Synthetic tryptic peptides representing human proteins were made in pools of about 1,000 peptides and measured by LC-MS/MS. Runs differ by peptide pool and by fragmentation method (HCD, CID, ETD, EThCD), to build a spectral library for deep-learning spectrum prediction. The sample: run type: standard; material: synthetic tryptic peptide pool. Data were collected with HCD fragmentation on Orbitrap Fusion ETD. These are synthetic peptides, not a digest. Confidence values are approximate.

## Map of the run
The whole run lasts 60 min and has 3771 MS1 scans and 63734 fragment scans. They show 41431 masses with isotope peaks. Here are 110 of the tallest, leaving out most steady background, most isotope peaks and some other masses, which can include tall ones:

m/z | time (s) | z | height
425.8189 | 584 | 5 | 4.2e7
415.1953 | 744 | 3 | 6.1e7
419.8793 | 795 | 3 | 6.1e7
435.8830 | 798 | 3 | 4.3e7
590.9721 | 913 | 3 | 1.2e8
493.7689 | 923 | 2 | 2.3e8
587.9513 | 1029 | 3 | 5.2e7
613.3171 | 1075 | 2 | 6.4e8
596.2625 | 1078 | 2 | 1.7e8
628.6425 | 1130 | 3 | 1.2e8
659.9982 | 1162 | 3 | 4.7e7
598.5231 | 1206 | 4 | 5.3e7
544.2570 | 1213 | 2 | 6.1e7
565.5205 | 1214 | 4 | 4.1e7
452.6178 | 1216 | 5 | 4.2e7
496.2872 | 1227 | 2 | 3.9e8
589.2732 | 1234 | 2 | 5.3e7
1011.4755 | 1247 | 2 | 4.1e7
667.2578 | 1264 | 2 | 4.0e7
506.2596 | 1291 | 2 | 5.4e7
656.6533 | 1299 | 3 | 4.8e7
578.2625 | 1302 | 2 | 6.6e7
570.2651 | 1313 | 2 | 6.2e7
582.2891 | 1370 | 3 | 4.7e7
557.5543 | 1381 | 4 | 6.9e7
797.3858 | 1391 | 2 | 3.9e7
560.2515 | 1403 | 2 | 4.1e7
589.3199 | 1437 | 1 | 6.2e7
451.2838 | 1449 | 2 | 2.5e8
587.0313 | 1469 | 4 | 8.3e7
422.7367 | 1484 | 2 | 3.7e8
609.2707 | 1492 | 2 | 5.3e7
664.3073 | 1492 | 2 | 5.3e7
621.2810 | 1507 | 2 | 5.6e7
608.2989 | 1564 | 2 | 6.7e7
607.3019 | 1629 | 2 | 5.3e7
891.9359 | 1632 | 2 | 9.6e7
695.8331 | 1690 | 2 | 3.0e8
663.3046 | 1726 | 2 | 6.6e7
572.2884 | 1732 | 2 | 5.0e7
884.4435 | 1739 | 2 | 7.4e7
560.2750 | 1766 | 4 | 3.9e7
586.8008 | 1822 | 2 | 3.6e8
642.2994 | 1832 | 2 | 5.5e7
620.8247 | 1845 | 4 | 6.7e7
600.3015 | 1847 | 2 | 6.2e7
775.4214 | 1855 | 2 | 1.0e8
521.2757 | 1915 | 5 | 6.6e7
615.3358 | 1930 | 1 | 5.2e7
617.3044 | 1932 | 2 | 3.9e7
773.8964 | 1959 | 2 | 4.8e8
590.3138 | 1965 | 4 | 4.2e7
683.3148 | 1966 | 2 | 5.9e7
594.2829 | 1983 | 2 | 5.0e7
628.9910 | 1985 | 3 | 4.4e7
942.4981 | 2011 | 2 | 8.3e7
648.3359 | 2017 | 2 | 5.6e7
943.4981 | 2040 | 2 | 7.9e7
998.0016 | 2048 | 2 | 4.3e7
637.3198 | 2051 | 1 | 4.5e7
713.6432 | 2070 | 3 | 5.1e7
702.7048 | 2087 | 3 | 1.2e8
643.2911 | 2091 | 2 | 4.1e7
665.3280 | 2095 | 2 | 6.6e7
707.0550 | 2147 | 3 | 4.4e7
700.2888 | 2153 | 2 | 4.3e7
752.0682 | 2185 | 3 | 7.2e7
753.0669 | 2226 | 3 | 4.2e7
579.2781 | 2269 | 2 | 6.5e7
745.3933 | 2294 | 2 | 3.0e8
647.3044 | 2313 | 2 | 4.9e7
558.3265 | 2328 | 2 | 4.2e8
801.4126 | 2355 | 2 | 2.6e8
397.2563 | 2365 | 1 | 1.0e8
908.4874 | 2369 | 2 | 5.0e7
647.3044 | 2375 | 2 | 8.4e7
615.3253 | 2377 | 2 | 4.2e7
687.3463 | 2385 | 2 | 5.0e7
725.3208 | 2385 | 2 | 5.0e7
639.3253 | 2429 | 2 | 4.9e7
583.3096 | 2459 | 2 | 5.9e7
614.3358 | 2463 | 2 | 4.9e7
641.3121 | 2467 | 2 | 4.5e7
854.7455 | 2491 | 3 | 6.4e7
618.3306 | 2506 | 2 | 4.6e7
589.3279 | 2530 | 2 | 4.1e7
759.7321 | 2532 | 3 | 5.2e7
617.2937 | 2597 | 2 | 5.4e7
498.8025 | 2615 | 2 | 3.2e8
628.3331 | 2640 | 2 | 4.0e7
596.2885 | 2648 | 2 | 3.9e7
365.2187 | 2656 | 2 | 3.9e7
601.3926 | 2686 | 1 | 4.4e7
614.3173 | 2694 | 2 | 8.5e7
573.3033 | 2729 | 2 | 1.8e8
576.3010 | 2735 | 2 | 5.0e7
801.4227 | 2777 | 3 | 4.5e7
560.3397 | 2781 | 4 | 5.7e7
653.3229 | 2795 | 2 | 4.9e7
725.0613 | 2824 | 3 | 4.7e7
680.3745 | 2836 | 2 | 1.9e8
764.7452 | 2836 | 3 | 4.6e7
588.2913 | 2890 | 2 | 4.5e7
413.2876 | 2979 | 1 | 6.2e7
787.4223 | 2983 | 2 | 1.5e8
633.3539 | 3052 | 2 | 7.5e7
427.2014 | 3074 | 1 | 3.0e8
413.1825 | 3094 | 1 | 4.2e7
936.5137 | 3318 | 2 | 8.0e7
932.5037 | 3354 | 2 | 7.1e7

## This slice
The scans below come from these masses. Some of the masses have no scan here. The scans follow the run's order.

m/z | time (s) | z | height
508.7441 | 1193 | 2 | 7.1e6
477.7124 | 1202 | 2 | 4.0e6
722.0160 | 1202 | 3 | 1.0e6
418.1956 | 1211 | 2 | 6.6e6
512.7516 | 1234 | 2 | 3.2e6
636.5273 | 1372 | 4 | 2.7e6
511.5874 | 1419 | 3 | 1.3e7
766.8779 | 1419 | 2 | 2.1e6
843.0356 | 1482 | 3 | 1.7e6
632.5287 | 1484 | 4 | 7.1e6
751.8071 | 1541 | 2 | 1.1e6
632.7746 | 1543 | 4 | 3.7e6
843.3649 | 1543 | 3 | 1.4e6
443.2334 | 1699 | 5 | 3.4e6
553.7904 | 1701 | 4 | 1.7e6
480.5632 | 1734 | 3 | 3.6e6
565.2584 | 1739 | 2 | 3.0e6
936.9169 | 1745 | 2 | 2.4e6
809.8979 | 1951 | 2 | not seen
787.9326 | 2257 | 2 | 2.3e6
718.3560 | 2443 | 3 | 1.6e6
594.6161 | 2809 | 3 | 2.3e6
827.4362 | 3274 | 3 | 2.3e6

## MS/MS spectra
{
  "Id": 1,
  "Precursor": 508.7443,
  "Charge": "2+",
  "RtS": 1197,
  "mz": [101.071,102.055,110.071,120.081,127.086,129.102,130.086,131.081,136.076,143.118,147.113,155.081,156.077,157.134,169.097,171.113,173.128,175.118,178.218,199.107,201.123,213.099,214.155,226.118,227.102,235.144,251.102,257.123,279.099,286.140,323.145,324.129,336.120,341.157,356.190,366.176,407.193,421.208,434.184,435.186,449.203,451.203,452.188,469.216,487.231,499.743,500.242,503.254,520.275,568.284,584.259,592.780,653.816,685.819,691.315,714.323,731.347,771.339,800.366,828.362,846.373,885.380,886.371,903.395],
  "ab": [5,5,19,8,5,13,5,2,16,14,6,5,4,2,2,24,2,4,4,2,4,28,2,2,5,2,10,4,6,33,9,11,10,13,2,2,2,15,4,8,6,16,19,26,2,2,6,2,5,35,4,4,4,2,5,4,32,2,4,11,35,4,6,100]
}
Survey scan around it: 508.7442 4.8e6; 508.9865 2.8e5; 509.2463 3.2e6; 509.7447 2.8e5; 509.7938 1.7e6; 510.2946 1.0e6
Potential peptides:
- IGDYVQQHG [confident, 99%]
Assignments: 101.071 (imm Q), 110.071 (imm H), 136.076 (imm Y), 143.118 (a2), 171.113 (b2), 213.099 (y2), 251.102 (int. DY-CO), 257.123 (int. QQ), 279.099 (int. DY), 286.140 (b3), 323.145 (y3-H2O), 324.129 (y3-NH3), 336.120 (int. GDY), 341.157 (y3), 356.190 (int. VQQ), 366.176 (y6^2), 421.208 (a4), 435.186 (int. GDYV), 449.203 (b4), 451.203 (y4-H2O), 469.216 (y4), 568.284 (y5), 714.323 (y6-NH3), 731.347 (y6), 828.362 (y7-H2O), 846.373 (y7), 885.380 (y8-H2O), 886.371 (y8-NH3), 903.395 (y8)

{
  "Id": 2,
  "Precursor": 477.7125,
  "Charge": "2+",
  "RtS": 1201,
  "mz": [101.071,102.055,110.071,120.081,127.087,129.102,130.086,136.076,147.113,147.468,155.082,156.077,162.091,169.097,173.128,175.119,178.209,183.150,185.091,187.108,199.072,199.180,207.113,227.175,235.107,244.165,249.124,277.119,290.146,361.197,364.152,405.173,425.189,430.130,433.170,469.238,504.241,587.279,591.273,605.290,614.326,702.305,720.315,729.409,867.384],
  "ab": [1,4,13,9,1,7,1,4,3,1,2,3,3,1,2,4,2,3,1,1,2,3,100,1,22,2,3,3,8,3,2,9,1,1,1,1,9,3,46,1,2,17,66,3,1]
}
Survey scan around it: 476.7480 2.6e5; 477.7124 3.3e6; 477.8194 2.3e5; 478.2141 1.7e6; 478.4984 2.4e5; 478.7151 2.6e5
Potential peptides:
- SFESVDRD [confident, 99%]
Assignments: 102.055 (imm E), 120.081 (imm F), 169.097 (int. SV-H2O), 187.108 (int. SV), 207.113 (a2), 235.107 (b2), 249.124 (int. FE-CO), 277.119 (int. FE), 290.146 (y2), 364.152 (b3), 405.173 (y3), 425.189 (y7-H2O^2), 433.170 (b4-H2O), 504.241 (y4), 591.273 (y5), 702.305 (y6-H2O), 720.315 (y6), 867.384 (y7)

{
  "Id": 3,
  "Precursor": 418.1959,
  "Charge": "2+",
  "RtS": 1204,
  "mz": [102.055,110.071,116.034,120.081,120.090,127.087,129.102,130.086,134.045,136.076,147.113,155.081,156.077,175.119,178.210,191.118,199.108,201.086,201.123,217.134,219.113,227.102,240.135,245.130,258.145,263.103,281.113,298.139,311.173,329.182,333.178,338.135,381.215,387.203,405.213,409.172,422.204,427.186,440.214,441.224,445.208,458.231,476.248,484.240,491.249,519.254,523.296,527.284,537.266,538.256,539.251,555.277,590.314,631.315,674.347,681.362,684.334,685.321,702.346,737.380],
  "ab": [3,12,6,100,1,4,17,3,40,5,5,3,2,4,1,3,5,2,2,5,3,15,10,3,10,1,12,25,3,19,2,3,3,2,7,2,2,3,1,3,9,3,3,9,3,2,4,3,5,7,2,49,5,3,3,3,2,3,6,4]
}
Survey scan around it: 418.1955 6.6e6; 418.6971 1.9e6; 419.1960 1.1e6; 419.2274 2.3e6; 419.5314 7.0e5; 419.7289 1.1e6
Potential peptides:
- KEPEAFD [confident, 98%]
Assignments: 102.055 (imm E), 116.034 (y1-H2O), 120.081 (imm F), 134.045 (y1), 191.118 (int. AF-CO), 199.108 (int. EP-CO), 201.086 (int. EA), 219.113 (int. AF), 227.102 (int. EP), 240.135 (b2-H2O), 258.145 (b2), 263.103 (y2-H2O), 281.113 (y2), 298.139 (int. PEA), 427.186 (int. EPEA), 445.208 (int. PEAF), 484.240 (b4), 527.284 (a5), 537.266 (b5-H2O), 538.256 (b5-NH3), 539.251 (b5-NH3 isotope), 555.277 (b5), 674.347 (a6), 684.334 (b6-H2O), 685.321 (b6-NH3), 702.346 (b6)

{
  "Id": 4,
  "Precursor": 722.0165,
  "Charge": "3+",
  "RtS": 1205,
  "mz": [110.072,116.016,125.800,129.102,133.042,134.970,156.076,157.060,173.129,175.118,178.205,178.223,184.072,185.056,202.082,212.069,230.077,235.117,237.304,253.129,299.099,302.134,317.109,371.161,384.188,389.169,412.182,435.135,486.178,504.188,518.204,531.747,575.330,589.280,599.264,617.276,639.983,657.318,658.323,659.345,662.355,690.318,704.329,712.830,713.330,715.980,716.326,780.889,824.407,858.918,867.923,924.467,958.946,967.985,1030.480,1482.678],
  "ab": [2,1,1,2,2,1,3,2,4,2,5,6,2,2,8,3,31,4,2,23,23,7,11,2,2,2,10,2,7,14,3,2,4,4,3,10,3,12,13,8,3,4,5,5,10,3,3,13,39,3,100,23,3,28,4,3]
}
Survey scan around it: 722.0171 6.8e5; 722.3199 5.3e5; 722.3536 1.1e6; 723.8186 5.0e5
Potential peptides:
- NDSLSSDQSESVRPSPPKPH [confident, 99%]
Assignments: 110.072 (imm H), 156.076 (y1), 202.082 (a2), 212.069 (b2-H2O), 230.077 (b2), 235.117 (y2-H2O), 253.129 (y2), 299.099 (b3-H2O), 317.109 (b3), 412.182 (b4-H2O), 575.330 (y5), 659.345 (y12^2), 662.355 (y6), 780.889 (y14^2), 824.407 (y15^2), 858.918 (y16-H2O^2), 867.923 (y16^2), 924.467 (y17^2), 967.985 (y18^2)

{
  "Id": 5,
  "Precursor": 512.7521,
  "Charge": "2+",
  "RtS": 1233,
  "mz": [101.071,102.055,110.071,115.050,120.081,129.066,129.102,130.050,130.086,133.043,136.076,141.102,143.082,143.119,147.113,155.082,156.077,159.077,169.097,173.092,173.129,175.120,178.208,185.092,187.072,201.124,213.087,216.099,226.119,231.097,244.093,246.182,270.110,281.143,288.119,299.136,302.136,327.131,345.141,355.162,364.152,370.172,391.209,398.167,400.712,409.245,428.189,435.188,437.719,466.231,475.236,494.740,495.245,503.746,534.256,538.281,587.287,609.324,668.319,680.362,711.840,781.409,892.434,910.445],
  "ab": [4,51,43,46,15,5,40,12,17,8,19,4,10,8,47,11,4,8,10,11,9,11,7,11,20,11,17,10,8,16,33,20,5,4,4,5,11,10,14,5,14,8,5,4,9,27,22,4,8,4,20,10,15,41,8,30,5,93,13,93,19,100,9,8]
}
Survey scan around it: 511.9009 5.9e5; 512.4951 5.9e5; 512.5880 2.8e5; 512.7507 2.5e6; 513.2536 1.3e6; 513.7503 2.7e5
Potential peptides:
- GGETAAEYVK [confident, 99%]
Assignments: 102.055 (imm E), 115.050 (b2), 129.102 (y1-H2O), 130.086 (y1-NH3), 136.076 (imm Y), 143.082 (int. AA), 147.113 (y1), 155.082 (int. TA-H2O), 159.077 (int. GE-CO), 173.092 (int. TA), 187.072 (int. GE), 213.087 (int. ET-H2O), 216.099 (a3), 231.097 (int. ET), 244.093 (b3), 246.182 (y2), 270.110 (int. GET-H2O), 288.119 (int. GET), 302.136 (int. ETA), 327.131 (b4-H2O), 345.141 (b4), 364.152 (int. AEY), 391.209 (y7^2), 398.167 (b5-H2O), 409.245 (y3), 435.188 (int. AAEY), 475.236 (y9-H2O^2), 503.746 (precursor-H2O^2), 609.324 (y5), 680.362 (y6), 781.409 (y7), 892.434 (y8-H2O), 910.445 (y8)

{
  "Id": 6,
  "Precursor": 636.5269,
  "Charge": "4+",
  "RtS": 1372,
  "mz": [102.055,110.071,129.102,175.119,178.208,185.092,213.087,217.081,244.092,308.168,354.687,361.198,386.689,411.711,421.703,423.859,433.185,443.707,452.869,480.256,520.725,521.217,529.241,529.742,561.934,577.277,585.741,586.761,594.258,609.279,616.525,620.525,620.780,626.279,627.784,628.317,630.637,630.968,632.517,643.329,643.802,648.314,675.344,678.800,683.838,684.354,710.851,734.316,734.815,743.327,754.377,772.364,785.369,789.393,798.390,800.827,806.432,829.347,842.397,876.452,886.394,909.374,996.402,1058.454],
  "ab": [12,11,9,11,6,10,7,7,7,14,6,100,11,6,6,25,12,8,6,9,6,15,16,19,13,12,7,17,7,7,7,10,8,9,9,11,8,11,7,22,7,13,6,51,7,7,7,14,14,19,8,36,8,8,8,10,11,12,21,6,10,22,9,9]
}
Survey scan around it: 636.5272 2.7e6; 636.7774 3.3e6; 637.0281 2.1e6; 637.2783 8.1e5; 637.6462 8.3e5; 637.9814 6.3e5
Potential peptides:
- M[Oxidation]ERPLENGDESPDSQGHATDWR [confident, 99%]
Assignments: 102.055 (imm E), 110.071 (imm H), 175.119 (y1), 185.092 (int. SP), 213.087 (b2-CH4SO), 217.081 (int. ES), 244.092 (int. EN), 361.198 (y2), 386.689 (b6^2), 421.703 (y7^2), 423.859 (y11^3), 433.185 (b3), 443.707 (b7^2), 452.869 (y12^3), 520.725 (b9-H2O^2), 521.217 (b9-NH3^2), 529.241 (y9^2), 529.742 (b9^2), 577.277 (y4), 585.741 (b10-NH3^2), 586.761 (y10^2), 594.258 (b10^2), 620.525 (precursor-CH4SO^4), 620.780 (precursor-CH4SO^4 isotope), 626.279 (b5-NH3), 643.329 (b5), 648.314 (y5), 678.800 (y12^2), 734.316 (y13-H2O^2), 734.815 (b13-H2O^2), 743.327 (y13^2), 754.377 (b6-H2O), 772.364 (b6), 785.369 (y6), 800.827 (y14^2), 829.347 (y15^2), 842.397 (y7), 886.394 (b7), 1058.454 (b9)

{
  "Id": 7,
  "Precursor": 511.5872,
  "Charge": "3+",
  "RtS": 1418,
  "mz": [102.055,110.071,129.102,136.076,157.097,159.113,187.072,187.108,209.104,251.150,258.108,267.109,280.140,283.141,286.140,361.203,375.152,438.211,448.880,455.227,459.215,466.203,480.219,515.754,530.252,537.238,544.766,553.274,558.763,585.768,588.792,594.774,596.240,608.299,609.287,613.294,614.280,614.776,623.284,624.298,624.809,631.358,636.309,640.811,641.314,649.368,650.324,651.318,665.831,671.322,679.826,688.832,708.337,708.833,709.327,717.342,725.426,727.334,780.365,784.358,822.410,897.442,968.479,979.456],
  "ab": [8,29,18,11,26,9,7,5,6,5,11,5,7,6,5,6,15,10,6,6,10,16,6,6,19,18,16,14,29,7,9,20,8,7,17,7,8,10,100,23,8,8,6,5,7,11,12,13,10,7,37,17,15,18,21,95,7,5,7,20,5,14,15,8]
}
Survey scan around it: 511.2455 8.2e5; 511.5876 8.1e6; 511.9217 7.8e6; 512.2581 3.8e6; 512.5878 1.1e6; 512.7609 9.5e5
Potential peptides:
- VGEAAHALGNTGHEIG [confident, 99%]
Assignments: 102.055 (imm E), 110.071 (imm H), 129.102 (a2), 157.097 (b2), 187.072 (int. GE), 209.104 (int. AH), 258.108 (int. GEA), 267.109 (int. HE), 280.140 (int. AAH), 283.141 (b6^2), 286.140 (b3), 455.227 (y4), 544.766 (y11-NH3^2), 553.274 (y11^2), 588.792 (y12^2), 608.299 (b13^2), 613.294 (y6), 636.309 (b7), 679.826 (y14-H2O^2), 688.832 (y14^2), 708.337 (y15-H2O^2), 708.833 (y15-NH3^2), 709.327 (y7-H2O), 717.342 (y15^2), 727.334 (y7), 784.358 (y8), 897.442 (y9), 968.479 (y10)

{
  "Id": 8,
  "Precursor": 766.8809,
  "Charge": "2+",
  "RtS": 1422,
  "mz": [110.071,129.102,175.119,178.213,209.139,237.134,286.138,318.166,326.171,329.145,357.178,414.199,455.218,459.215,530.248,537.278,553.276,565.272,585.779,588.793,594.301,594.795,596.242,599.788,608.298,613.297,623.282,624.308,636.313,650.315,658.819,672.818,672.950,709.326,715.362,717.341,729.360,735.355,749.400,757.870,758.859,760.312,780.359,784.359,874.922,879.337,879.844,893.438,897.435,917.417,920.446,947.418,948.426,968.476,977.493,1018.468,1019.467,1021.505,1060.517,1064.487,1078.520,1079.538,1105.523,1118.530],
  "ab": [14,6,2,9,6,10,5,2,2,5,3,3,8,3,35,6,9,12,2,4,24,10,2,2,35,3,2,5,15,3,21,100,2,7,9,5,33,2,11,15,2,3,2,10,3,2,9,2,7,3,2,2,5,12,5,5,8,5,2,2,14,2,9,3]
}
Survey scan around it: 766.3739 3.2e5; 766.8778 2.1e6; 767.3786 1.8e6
The same neutral mass as scan 7, at another charge and at about the same time. Recurring here: scan 7's y4, y6, y8, y9, y10, y11^2, y12^2 and y15^2.
Potential peptides:
- VGEAAHALGNTGHEIG [confident, 99%]
Assignments: 110.071 (imm H), 129.102 (a2), 286.138 (b3), 318.166 (y3), 329.145 (int. GEAA), 357.178 (b4), 455.218 (y4), 537.278 (a6), 553.276 (y11^2), 565.272 (b6), 588.793 (y12^2), 599.788 (b13-NH3^2), 608.298 (b13^2), 613.297 (y6), 624.308 (y13^2), 636.313 (b7), 672.818 (b14^2), 709.326 (y7-H2O), 717.341 (y15^2), 729.360 (b15^2), 749.400 (b8), 757.870 (precursor-H2O^2), 784.359 (y8), 897.435 (y9), 920.446 (b10), 968.476 (y10), 1021.505 (b11), 1060.517 (b12-H2O), 1078.520 (b12), 1079.538 (b12 isotope), 1105.523 (y11)

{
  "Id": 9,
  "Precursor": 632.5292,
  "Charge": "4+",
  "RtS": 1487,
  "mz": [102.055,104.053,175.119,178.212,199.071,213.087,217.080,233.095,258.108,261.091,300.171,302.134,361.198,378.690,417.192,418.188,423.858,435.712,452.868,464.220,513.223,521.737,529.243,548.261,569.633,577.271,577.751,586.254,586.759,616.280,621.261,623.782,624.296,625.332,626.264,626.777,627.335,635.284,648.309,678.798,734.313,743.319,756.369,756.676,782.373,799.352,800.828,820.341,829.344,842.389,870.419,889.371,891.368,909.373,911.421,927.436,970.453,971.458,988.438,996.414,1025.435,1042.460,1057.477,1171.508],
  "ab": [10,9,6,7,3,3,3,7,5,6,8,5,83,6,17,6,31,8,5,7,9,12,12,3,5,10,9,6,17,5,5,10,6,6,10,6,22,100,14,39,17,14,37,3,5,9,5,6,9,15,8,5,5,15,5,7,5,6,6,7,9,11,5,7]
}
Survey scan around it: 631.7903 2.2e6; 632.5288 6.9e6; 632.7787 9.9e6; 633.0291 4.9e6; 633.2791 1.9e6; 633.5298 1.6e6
Relative to scan 6, this peptide measures about 15.99 Da lighter. The peaks in common include scan 6's y9^2, y10^2, y11^3, y12^2, y12^3, y13^2, y14^2 and y15^2. Shifted by that mass, divided by the ion's charge: scan 6's b3 to 417.192, b5 to 627.335, b6 to 756.369, b6^2 to 378.690, b7 to 870.419.
Potential peptides:
- MERPLENGDESPDSQGHATDWR [confident, 99%]
Assignments: 102.055 (imm E), 104.053 (imm M), 175.119 (y1), 199.071 (int. ES-H2O), 213.087 (int. PD), 217.080 (int. ES), 233.095 (a2), 261.091 (b2), 361.198 (y2), 378.690 (b6^2), 417.192 (b3), 423.858 (y11^3), 435.712 (b7^2), 452.868 (y12^3), 464.220 (b8^2), 513.223 (b9-NH3^2), 521.737 (b9^2), 529.243 (y9^2), 577.271 (y4), 577.751 (b10-NH3^2), 586.254 (b10^2), 586.759 (y10^2), 621.261 (b11-NH3^2), 626.777 (y11-NH3^2), 627.335 (b5), 635.284 (y11^2), 648.309 (y5), 678.798 (y12^2), 734.313 (y13-H2O^2), 743.319 (y13^2), 756.369 (b6), 799.352 (y21^3), 800.828 (y14^2), 820.341 (y15-H2O^2), 829.344 (y15^2), 842.389 (y7), 870.419 (b7), 927.436 (b8), 970.453 (y8), 971.458 (y8 isotope), 1025.435 (b9-NH3), 1042.460 (b9), 1057.477 (y9), 1171.508 (b10)

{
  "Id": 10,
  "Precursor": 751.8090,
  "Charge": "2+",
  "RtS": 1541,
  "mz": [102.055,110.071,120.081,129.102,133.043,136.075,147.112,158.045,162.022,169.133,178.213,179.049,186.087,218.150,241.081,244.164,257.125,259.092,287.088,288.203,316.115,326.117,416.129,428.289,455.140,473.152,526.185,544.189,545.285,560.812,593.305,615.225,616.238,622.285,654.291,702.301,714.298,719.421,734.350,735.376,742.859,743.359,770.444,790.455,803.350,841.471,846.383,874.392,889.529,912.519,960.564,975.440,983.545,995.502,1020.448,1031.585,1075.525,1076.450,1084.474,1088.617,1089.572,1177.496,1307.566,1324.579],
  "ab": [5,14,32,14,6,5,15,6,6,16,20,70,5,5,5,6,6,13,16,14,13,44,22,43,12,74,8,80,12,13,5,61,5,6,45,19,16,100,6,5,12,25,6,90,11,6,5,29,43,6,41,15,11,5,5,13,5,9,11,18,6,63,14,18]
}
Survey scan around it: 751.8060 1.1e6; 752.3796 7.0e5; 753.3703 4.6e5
Potential peptides:
- RISDDDTATSDFC[Carbamidomethyl] [confident, 99%]
Assignments: 120.081 (imm F), 133.043 (imm C(cam)), 179.049 (y1), 326.117 (y2), 702.301 (b6), 803.350 (b7), 846.383 (a8), 874.392 (b8), 975.440 (b9), 1177.496 (b11), 1324.579 (b12)

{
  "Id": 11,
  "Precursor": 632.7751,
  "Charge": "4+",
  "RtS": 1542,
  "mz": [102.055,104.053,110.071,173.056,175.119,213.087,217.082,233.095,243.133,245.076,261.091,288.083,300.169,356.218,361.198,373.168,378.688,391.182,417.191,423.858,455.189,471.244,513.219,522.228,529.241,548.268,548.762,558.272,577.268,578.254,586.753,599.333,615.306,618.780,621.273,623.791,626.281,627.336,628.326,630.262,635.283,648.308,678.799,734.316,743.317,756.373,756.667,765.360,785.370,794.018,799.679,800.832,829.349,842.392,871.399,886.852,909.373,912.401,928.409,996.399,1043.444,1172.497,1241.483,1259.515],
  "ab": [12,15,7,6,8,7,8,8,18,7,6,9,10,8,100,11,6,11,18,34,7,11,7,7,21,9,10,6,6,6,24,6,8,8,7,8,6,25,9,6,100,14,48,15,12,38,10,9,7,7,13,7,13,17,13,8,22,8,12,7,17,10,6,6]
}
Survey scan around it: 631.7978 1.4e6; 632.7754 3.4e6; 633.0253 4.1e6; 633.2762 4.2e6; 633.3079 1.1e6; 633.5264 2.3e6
Compared with scan 9, the neutral mass is about 0.98 Da heavier. The peaks in common include that scan's y5, y7, y9^2, y11^2, y11^3, y13^2, y14^2 and y15^2. Shifted by that mass, divided by the ion's charge: scan 9's b7 to 871.399, b8 to 928.409, b9 to 1043.444, b9^2 to 522.228, b10 to 1172.497.
Potential peptides:
- MERPLEN[Deamidated]GDESPDSQGHATDWR [confident, 99%]
Assignments: 102.055 (imm E), 104.053 (imm M), 110.071 (imm H), 173.056 (int. N[Deamidated]G), 175.119 (y1), 213.087 (int. PD), 217.082 (int. ES), 233.095 (a2), 243.133 (int. LE), 245.076 (int. EN[Deamidated]), 261.091 (b2), 288.083 (int. N[Deamidated]GD), 361.198 (y2), 378.688 (b6^2), 417.191 (b3), 423.858 (y11^3), 513.219 (b9-H2O^2), 522.228 (b9^2), 529.241 (y9^2), 577.268 (y4), 586.753 (b10^2), 599.333 (a5), 626.281 (y11-H2O^2), 627.336 (b5), 630.262 (b11^2), 635.283 (y11^2), 648.308 (y5), 678.799 (b12^2), 734.316 (y13-H2O^2), 743.317 (y13^2), 756.373 (b6), 756.667 (y20^3), 785.370 (y6), 799.679 (y21^3), 800.832 (y14^2), 829.349 (y15^2), 842.392 (y7), 871.399 (b7), 886.852 (y16^2), 928.409 (b8), 1043.444 (b9), 1172.497 (b10), 1259.515 (b11)

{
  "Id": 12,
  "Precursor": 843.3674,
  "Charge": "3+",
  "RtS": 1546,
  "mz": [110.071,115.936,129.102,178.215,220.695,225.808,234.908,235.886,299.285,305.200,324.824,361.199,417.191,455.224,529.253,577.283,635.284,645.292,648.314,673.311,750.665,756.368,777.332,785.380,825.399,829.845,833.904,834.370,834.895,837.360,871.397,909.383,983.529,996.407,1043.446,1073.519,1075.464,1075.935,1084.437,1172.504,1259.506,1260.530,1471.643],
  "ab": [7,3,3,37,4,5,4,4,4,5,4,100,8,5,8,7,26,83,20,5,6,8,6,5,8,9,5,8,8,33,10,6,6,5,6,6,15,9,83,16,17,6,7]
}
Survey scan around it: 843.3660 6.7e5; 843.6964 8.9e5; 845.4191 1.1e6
Same neutral mass as scan 11, at another charge and at about the same time. Shared peaks include scan 11's b9, b10, b11, y2, y5, y6, y9^2 and y11^2.
Potential peptides:
- MERPLEN[Deamidated]GDESPDSQGHATDWR [fairly confident, 95%]
Assignments: 110.071 (imm H), 361.199 (y2), 417.191 (b3), 529.253 (y9^2), 577.283 (y4), 635.284 (y11^2), 648.314 (y5), 756.368 (b6), 785.380 (y6), 837.360 (precursor-H2O^3), 871.397 (b7), 1043.446 (b9), 1075.464 (b20-H2O^2), 1075.935 (b20-NH3^2), 1084.437 (b20^2), 1172.504 (b10), 1259.506 (b11), 1260.530 (b11 isotope), 1471.643 (b13)

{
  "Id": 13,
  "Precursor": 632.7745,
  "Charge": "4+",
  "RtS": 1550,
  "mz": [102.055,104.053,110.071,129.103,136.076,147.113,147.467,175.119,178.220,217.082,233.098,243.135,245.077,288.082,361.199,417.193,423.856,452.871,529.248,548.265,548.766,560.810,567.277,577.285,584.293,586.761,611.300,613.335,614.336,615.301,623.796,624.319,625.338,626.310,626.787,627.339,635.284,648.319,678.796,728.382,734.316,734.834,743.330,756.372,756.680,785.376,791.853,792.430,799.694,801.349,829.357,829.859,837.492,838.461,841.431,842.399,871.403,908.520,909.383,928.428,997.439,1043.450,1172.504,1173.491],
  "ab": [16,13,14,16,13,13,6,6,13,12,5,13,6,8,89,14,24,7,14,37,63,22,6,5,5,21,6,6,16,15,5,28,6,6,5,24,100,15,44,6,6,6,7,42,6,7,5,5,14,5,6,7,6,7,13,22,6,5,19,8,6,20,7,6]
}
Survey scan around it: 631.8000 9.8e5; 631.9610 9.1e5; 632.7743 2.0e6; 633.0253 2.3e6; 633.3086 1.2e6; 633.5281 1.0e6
Same precursor as scan 11 and at about the same time. Recurring here: that scan's y7, y9^2, y11^2, y11^3, y13^2, y15^2, y20^3 and y21^3.
Potential peptides:
- MERPLEN[Deamidated]GDESPDSQGHATDWR [confident, 98%]
Assignments: 102.055 (imm E), 104.053 (imm M), 110.071 (imm H), 175.119 (y1), 217.082 (int. ES), 233.098 (a2), 243.135 (int. LE), 245.077 (int. EN[Deamidated]), 288.082 (int. N[Deamidated]GD), 361.199 (y2), 417.193 (b3), 423.856 (y11^3), 452.871 (y12^3), 529.248 (y9^2), 577.285 (y4), 586.761 (b10^2), 626.787 (y11-NH3^2), 627.339 (b5), 635.284 (y11^2), 648.319 (y5), 678.796 (b12^2), 728.382 (a6), 734.316 (y13-H2O^2), 734.834 (y13-NH3^2), 743.330 (y13^2), 756.372 (b6), 756.680 (y20^3), 785.376 (y6), 791.853 (y14-H2O^2), 799.694 (y21^3), 829.357 (y15^2), 829.859 (y15^2 isotope), 842.399 (y7), 871.403 (b7), 928.428 (b8), 1043.450 (b9), 1172.504 (b10), 1173.491 (b10 isotope)

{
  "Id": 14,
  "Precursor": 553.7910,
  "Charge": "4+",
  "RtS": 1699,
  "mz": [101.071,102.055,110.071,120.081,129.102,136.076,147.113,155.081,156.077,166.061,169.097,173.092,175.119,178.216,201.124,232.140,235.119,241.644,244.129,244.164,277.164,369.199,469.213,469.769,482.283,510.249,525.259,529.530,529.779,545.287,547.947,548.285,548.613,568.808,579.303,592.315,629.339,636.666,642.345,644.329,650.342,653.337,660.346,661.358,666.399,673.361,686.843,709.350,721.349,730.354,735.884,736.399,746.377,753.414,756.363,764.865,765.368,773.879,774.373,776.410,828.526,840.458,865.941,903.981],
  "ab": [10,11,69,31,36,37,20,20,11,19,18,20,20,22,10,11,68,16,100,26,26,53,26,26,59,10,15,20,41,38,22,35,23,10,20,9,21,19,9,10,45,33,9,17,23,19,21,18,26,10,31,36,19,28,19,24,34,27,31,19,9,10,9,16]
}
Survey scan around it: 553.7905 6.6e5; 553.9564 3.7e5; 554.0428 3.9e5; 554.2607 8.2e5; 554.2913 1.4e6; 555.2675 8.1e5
Potential peptides:
- PHATAQGLHPFSQSSLALHGR [confident, 99%]
Assignments: 101.071 (imm Q), 110.071 (imm H), 120.081 (imm F), 155.081 (int. AT-H2O), 173.092 (int. AT), 175.119 (y1), 201.124 (int. SL), 232.140 (y2), 235.119 (b2), 241.644 (y4^2), 244.129 (int. ATA), 277.164 (y5^2), 369.199 (y3), 469.213 (int. HPFS), 482.283 (y4), 529.530 (y20^4), 529.779 (y20^4 isotope), 579.303 (b11^2), 650.342 (y12^2), 666.399 (y6), 686.843 (b13^2), 721.349 (b14-H2O^2), 730.354 (b14^2), 736.399 (y7-NH3), 764.865 (b15-H2O^2), 765.368 (b15-NH3^2), 773.879 (b15^2), 774.373 (b15^2 isotope), 776.410 (b8), 840.458 (y8), 865.941 (b17^2)

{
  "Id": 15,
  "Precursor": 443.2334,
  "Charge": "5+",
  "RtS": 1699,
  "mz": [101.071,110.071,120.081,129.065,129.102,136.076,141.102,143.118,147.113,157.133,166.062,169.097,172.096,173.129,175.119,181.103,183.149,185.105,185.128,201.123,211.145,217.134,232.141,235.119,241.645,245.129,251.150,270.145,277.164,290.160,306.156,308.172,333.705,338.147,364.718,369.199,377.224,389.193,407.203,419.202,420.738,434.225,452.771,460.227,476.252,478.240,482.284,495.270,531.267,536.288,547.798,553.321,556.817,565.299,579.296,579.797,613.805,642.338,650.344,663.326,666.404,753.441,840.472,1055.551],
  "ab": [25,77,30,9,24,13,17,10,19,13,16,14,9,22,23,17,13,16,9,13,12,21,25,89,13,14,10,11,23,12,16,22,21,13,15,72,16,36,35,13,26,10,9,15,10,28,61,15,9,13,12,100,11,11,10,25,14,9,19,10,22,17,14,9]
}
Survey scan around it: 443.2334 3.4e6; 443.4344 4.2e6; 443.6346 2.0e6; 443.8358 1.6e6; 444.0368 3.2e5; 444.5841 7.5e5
The same neutral mass as scan 14, in a different charge state and at about the same time. Recurring here: that scan's y2, y3, y4, y4^2, y5^2, y6, y8 and y12^2.
Potential peptides:
- PHATAQGLHPFSQSSLALHGR [confident, 99%]
Assignments: 101.071 (imm Q), 110.071 (imm H), 120.081 (imm F), 157.133 (int. LA-CO), 173.129 (int. SL-CO), 175.119 (y1), 185.105 (y3^2), 185.128 (int. LA), 201.123 (int. SL), 217.134 (int. PF-CO), 232.141 (y2), 235.119 (b2), 241.645 (y4^2), 245.129 (int. PF), 251.150 (int. LH), 277.164 (y5^2), 306.156 (b3), 308.172 (int. GLH), 333.705 (y6^2), 369.199 (y3), 377.224 (y7^2), 389.193 (b4-H2O), 407.203 (b4), 420.738 (y8^2), 460.227 (b5-H2O), 476.252 (y9-NH3^2), 478.240 (b5), 482.284 (y4), 495.270 (int. LHPF), 536.288 (y15^3), 553.321 (y5), 579.296 (b11^2), 613.805 (b12-H2O^2), 650.344 (y12^2), 663.326 (b7), 666.404 (y6), 753.441 (y7), 840.472 (y8), 1055.551 (y10)

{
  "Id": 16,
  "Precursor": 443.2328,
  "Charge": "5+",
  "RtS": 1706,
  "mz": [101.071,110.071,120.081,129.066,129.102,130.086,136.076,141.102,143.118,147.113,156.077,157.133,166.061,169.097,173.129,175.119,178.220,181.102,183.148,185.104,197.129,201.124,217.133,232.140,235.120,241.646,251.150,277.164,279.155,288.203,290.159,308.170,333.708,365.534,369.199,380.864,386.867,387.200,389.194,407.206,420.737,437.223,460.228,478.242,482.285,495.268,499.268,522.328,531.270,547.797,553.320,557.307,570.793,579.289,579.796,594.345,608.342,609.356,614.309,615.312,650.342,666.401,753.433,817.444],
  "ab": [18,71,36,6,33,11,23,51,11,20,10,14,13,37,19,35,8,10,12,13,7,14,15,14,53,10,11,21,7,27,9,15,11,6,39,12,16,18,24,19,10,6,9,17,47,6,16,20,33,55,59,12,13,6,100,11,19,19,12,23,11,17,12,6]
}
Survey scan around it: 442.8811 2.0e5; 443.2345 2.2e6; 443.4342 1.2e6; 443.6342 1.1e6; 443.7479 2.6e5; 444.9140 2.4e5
The same precursor as scan 15 and at about the same time. The peaks in common include that scan's y4^2, y5, y5^2, y6, y6^2, y7, y8^2 and y12^2.
Potential peptides:
- PHATAQGLHPFSQSSLALHGR [confident, 99%]
Assignments: 101.071 (imm Q), 110.071 (imm H), 120.081 (imm F), 173.129 (int. SL-CO), 175.119 (y1), 185.104 (y3^2), 201.124 (int. SL), 232.140 (y2), 235.120 (b2), 241.646 (y4^2), 251.150 (int. LH), 277.164 (y5^2), 308.170 (int. GLH), 333.708 (y6^2), 369.199 (y3), 389.194 (b4-H2O), 407.206 (b4), 420.737 (y8^2), 460.228 (b5-H2O), 478.242 (b5), 482.285 (y4), 495.268 (int. LHPF), 553.320 (y5), 570.793 (b11-NH3^2), 579.289 (b11^2), 614.309 (b12-NH3^2), 615.312 (b18^3), 650.342 (y12^2), 666.401 (y6), 753.433 (y7)

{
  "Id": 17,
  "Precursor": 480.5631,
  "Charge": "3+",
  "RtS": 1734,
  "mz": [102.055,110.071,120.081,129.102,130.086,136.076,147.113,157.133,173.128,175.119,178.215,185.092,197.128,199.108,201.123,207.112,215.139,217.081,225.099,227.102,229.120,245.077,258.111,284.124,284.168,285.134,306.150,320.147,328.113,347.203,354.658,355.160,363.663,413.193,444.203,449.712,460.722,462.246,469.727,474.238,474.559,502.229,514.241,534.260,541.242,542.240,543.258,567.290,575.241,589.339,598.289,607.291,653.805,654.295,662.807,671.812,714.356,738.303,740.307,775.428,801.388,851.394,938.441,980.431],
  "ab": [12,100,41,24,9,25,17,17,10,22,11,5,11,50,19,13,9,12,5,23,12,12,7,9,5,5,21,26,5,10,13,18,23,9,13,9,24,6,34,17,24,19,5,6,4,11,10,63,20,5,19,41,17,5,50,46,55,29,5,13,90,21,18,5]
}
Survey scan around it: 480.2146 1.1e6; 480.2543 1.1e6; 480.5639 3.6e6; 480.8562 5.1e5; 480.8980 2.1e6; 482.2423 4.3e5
Potential peptides:
- PEGAFHSFGYTAR [confident, 99%]
Assignments: 102.055 (imm E), 110.071 (imm H), 120.081 (imm F), 136.076 (imm Y), 175.119 (y1), 199.108 (a2), 225.099 (int. HS), 227.102 (b2), 258.111 (int. EGA), 284.124 (b3), 285.134 (int. FH), 320.147 (b6^2), 347.203 (y3), 354.658 (b7-H2O^2), 355.160 (b4), 363.663 (b7^2), 413.193 (int. GAFH), 460.722 (y8-H2O^2), 469.727 (y8^2), 474.238 (a5), 474.559 (precursor-H2O^3), 502.229 (b5), 534.260 (y9-H2O^2), 543.258 (y9^2), 567.290 (y5), 598.289 (y11-H2O^2), 607.291 (y11^2), 662.807 (y12-H2O^2), 671.812 (y12^2), 714.356 (y6), 801.388 (y7), 938.441 (y8)

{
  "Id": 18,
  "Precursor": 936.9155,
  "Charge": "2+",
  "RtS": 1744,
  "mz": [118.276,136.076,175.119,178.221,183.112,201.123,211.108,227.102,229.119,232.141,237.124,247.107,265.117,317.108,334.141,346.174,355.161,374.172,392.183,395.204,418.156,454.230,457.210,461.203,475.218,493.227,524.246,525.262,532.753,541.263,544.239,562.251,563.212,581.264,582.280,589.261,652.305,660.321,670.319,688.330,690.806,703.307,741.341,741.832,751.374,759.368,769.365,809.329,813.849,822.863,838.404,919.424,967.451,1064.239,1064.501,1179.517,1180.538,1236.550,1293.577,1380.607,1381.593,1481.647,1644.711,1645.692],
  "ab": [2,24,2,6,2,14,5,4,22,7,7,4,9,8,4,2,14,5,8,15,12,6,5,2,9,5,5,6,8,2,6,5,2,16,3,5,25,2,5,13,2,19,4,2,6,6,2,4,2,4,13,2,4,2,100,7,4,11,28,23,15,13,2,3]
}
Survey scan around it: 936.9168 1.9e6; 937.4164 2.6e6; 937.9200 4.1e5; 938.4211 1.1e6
Potential peptides:
- EVYTSGGDPESVAGEYGR [confident, 99%]
Assignments: 136.076 (imm Y), 175.119 (y1), 201.123 (a2), 211.108 (b2-H2O), 227.102 (int. PE), 229.119 (b2), 232.141 (y2), 237.124 (int. YT-CO), 247.107 (int. YT-H2O), 265.117 (int. YT), 317.108 (int. SGGD), 374.172 (b3-H2O), 392.183 (b3), 395.204 (y3), 475.218 (b4-H2O), 493.227 (b4), 524.246 (y4), 532.753 (y10^2), 541.263 (int. PESVAG), 562.251 (b5-H2O), 581.264 (y5), 652.305 (y6), 690.806 (y14^2), 751.374 (y7), 809.329 (b8), 813.849 (y16-H2O^2), 822.863 (y16^2), 838.404 (y8), 967.451 (y9), 1064.501 (y10), 1179.517 (y11), 1180.538 (y11 isotope), 1236.550 (y12), 1293.577 (y13), 1380.607 (y14), 1381.593 (y14 isotope), 1481.647 (y15), 1644.711 (y16), 1645.692 (y16 isotope)

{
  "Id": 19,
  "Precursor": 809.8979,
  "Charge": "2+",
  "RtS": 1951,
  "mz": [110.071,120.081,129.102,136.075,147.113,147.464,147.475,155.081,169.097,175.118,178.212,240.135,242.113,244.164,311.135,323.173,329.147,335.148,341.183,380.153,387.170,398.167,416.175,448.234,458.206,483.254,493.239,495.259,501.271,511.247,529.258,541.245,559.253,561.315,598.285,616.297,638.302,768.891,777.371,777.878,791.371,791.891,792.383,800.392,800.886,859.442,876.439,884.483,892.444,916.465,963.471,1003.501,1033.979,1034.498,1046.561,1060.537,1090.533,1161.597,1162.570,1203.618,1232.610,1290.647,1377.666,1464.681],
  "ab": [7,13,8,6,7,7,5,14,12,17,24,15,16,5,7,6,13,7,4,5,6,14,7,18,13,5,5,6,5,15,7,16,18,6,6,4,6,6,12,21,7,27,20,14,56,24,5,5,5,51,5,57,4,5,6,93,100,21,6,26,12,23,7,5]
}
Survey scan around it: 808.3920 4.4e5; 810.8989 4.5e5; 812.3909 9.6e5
Potential peptides:
- PGSSSLSSGPNSILC[Carbamidomethyl]R [confident, 99%]
Assignments: 155.081 (b2), 175.118 (y1), 242.113 (b3), 311.135 (b4-H2O), 329.147 (b4), 335.148 (y2), 398.167 (b5-H2O), 416.175 (b5), 448.234 (y3), 493.239 (y9-H2O^2), 501.271 (a6), 511.247 (b6-H2O), 529.258 (b6), 561.315 (y4), 598.285 (b7-H2O), 616.297 (b7), 800.886 (precursor-H2O^2), 859.442 (y7), 916.465 (y8), 1003.501 (y9), 1090.533 (y10), 1203.618 (y11), 1290.647 (y12), 1377.666 (y13), 1464.681 (y14)

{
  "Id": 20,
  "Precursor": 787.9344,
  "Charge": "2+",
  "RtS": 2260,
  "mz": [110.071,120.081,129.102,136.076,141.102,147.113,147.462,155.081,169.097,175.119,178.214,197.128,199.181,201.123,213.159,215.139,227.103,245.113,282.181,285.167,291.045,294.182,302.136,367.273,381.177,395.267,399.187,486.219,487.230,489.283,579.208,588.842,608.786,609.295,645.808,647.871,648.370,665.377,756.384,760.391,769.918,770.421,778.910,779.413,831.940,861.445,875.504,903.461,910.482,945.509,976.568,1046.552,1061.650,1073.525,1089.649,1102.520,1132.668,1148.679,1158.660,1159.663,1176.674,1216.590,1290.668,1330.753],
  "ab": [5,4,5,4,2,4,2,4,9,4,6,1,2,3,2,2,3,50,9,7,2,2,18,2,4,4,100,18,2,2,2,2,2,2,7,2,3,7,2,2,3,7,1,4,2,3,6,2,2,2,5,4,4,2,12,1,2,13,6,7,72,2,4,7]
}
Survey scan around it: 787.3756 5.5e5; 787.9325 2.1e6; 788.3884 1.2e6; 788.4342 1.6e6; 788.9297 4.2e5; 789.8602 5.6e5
Potential peptides:
- RQPPVSPLTLSPGPE [confident, 99%]
Assignments: 155.081 (int. PG), 197.128 (int. PV), 201.123 (int. LS), 215.139 (int. LT), 227.103 (y2-H2O), 245.113 (y2), 285.167 (b2), 294.182 (int. PPV), 302.136 (y3), 381.177 (y4-H2O), 399.187 (y4), 486.219 (y5), 487.230 (y5 isotope), 588.842 (b11^2), 665.377 (b6), 779.413 (precursor-NH3^2), 875.504 (b8), 910.482 (y9), 976.568 (b9), 1061.650 (a10), 1089.649 (b10), 1148.679 (a11), 1158.660 (b11-H2O), 1159.663 (b11-NH3), 1176.674 (b11), 1330.753 (b13)

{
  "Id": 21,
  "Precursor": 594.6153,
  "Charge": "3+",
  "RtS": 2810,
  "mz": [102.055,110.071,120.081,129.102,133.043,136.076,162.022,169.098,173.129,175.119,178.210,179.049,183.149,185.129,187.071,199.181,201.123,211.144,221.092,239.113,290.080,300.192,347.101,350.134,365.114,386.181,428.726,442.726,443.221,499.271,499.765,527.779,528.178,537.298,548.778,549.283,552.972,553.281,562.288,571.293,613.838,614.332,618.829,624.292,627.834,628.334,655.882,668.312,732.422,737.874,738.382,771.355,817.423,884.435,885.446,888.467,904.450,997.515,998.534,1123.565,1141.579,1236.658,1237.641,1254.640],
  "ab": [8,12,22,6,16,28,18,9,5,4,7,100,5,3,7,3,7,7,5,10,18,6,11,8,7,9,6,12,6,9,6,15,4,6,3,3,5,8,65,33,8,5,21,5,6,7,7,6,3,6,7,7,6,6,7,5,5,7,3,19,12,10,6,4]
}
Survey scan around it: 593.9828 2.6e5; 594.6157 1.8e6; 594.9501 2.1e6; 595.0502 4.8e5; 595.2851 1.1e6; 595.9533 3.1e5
Potential peptides:
- THTFHFLLGSIYGEC[Carbamidomethyl] [confident, 99%]
Assignments: 102.055 (imm E), 110.071 (imm H), 120.081 (imm F), 133.043 (imm C(cam)), 136.076 (imm Y), 173.129 (int. SI-CO), 179.049 (y1), 187.071 (int. GE), 201.123 (int. SI), 221.092 (int. YG), 239.113 (b2), 290.080 (y2-H2O), 347.101 (y3-H2O), 350.134 (int. YGE), 365.114 (y3), 386.181 (b6^2), 442.726 (b7^2), 443.221 (b7^2 isotope), 499.271 (b8^2), 499.765 (b8^2 isotope), 527.779 (b9^2), 528.178 (y4), 562.288 (b10-H2O^2), 571.293 (b10^2), 618.829 (b11-H2O^2), 624.292 (b5), 627.834 (b11^2), 628.334 (b11^2 isotope), 737.874 (b13^2), 738.382 (b13^2 isotope), 771.355 (b6), 884.435 (b7), 885.446 (b7 isotope), 997.515 (b8), 998.534 (b8 isotope), 1123.565 (b10-H2O), 1141.579 (b10), 1236.658 (b11-H2O), 1237.641 (b11-H2O isotope), 1254.640 (b11)

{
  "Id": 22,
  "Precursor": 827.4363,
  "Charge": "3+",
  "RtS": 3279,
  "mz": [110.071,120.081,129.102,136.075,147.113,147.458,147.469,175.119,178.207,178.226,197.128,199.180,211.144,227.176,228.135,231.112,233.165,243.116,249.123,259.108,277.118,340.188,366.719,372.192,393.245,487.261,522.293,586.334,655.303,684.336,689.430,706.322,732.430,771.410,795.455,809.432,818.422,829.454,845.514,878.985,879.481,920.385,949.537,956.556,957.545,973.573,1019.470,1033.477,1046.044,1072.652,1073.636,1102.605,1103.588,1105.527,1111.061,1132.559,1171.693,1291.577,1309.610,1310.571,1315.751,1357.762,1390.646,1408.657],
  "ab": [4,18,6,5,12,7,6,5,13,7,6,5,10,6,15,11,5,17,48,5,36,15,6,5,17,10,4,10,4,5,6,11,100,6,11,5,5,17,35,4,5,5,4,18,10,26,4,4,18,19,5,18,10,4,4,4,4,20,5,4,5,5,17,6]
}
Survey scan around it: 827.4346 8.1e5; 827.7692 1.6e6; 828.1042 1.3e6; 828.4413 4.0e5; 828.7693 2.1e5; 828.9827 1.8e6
Potential peptides:
- FLGENYVHYGEVVQLPLEFVK [confident, 99%]
Assignments: 110.071 (imm H), 120.081 (imm F), 129.102 (y1-H2O), 136.075 (imm Y), 147.113 (y1), 197.128 (y3^2), 211.144 (int. LP), 228.135 (int. VQ), 233.165 (a2), 249.123 (int. EF-CO), 259.108 (int. EF-H2O), 277.118 (int. EF), 340.188 (int. PLE), 366.719 (y6^2), 393.245 (y3), 487.261 (int. PLEF), 522.293 (y4), 655.303 (b11^2), 706.322 (b6-H2O), 732.430 (y6), 829.454 (y14^2), 845.514 (y7), 878.985 (y15^2), 879.481 (y15^2 isotope), 956.556 (y8-NH3), 957.545 (y8-NH3 isotope), 973.573 (y8), 1072.652 (y9), 1105.527 (b9-H2O), 1291.577 (b11-H2O), 1357.762 (y12), 1390.646 (b12-H2O), 1408.657 (b12)

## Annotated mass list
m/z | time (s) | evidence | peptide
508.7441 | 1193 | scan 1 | IGDYVQQHG
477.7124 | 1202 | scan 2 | SFESVDRD
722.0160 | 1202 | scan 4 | NDSLSSDQSESVRPSPPKPH
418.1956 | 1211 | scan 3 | KEPEAFD
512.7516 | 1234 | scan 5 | GGETAAEYVK
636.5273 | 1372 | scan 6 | M[Oxidation]ERPLENGDESPDSQGHATDWR
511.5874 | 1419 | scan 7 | VGEAAHALGNTGHEIG
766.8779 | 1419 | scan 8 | VGEAAHALGNTGHEIG
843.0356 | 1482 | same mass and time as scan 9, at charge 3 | MERPLENGDESPDSQGHATDWR
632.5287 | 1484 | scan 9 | MERPLENGDESPDSQGHATDWR
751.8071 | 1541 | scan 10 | RISDDDTATSDFC[Carbamidomethyl]
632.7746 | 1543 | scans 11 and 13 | MERPLEN[Deamidated]GDESPDSQGHATDWR
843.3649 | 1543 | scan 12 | MERPLEN[Deamidated]GDESPDSQGHATDWR
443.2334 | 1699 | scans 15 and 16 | PHATAQGLHPFSQSSLALHGR
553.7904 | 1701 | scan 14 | PHATAQGLHPFSQSSLALHGR
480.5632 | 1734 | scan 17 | PEGAFHSFGYTAR
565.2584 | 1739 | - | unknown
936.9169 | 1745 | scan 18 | EVYTSGGDPESVAGEYGR
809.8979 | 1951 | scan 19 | PGSSSLSSGPNSILC[Carbamidomethyl]R
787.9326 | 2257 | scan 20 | RQPPVSPLTLSPGPE
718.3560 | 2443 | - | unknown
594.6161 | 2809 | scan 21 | THTFHFLLGSIYGEC[Carbamidomethyl]
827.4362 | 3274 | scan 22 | FLGENYVHYGEVVQLPLEFVK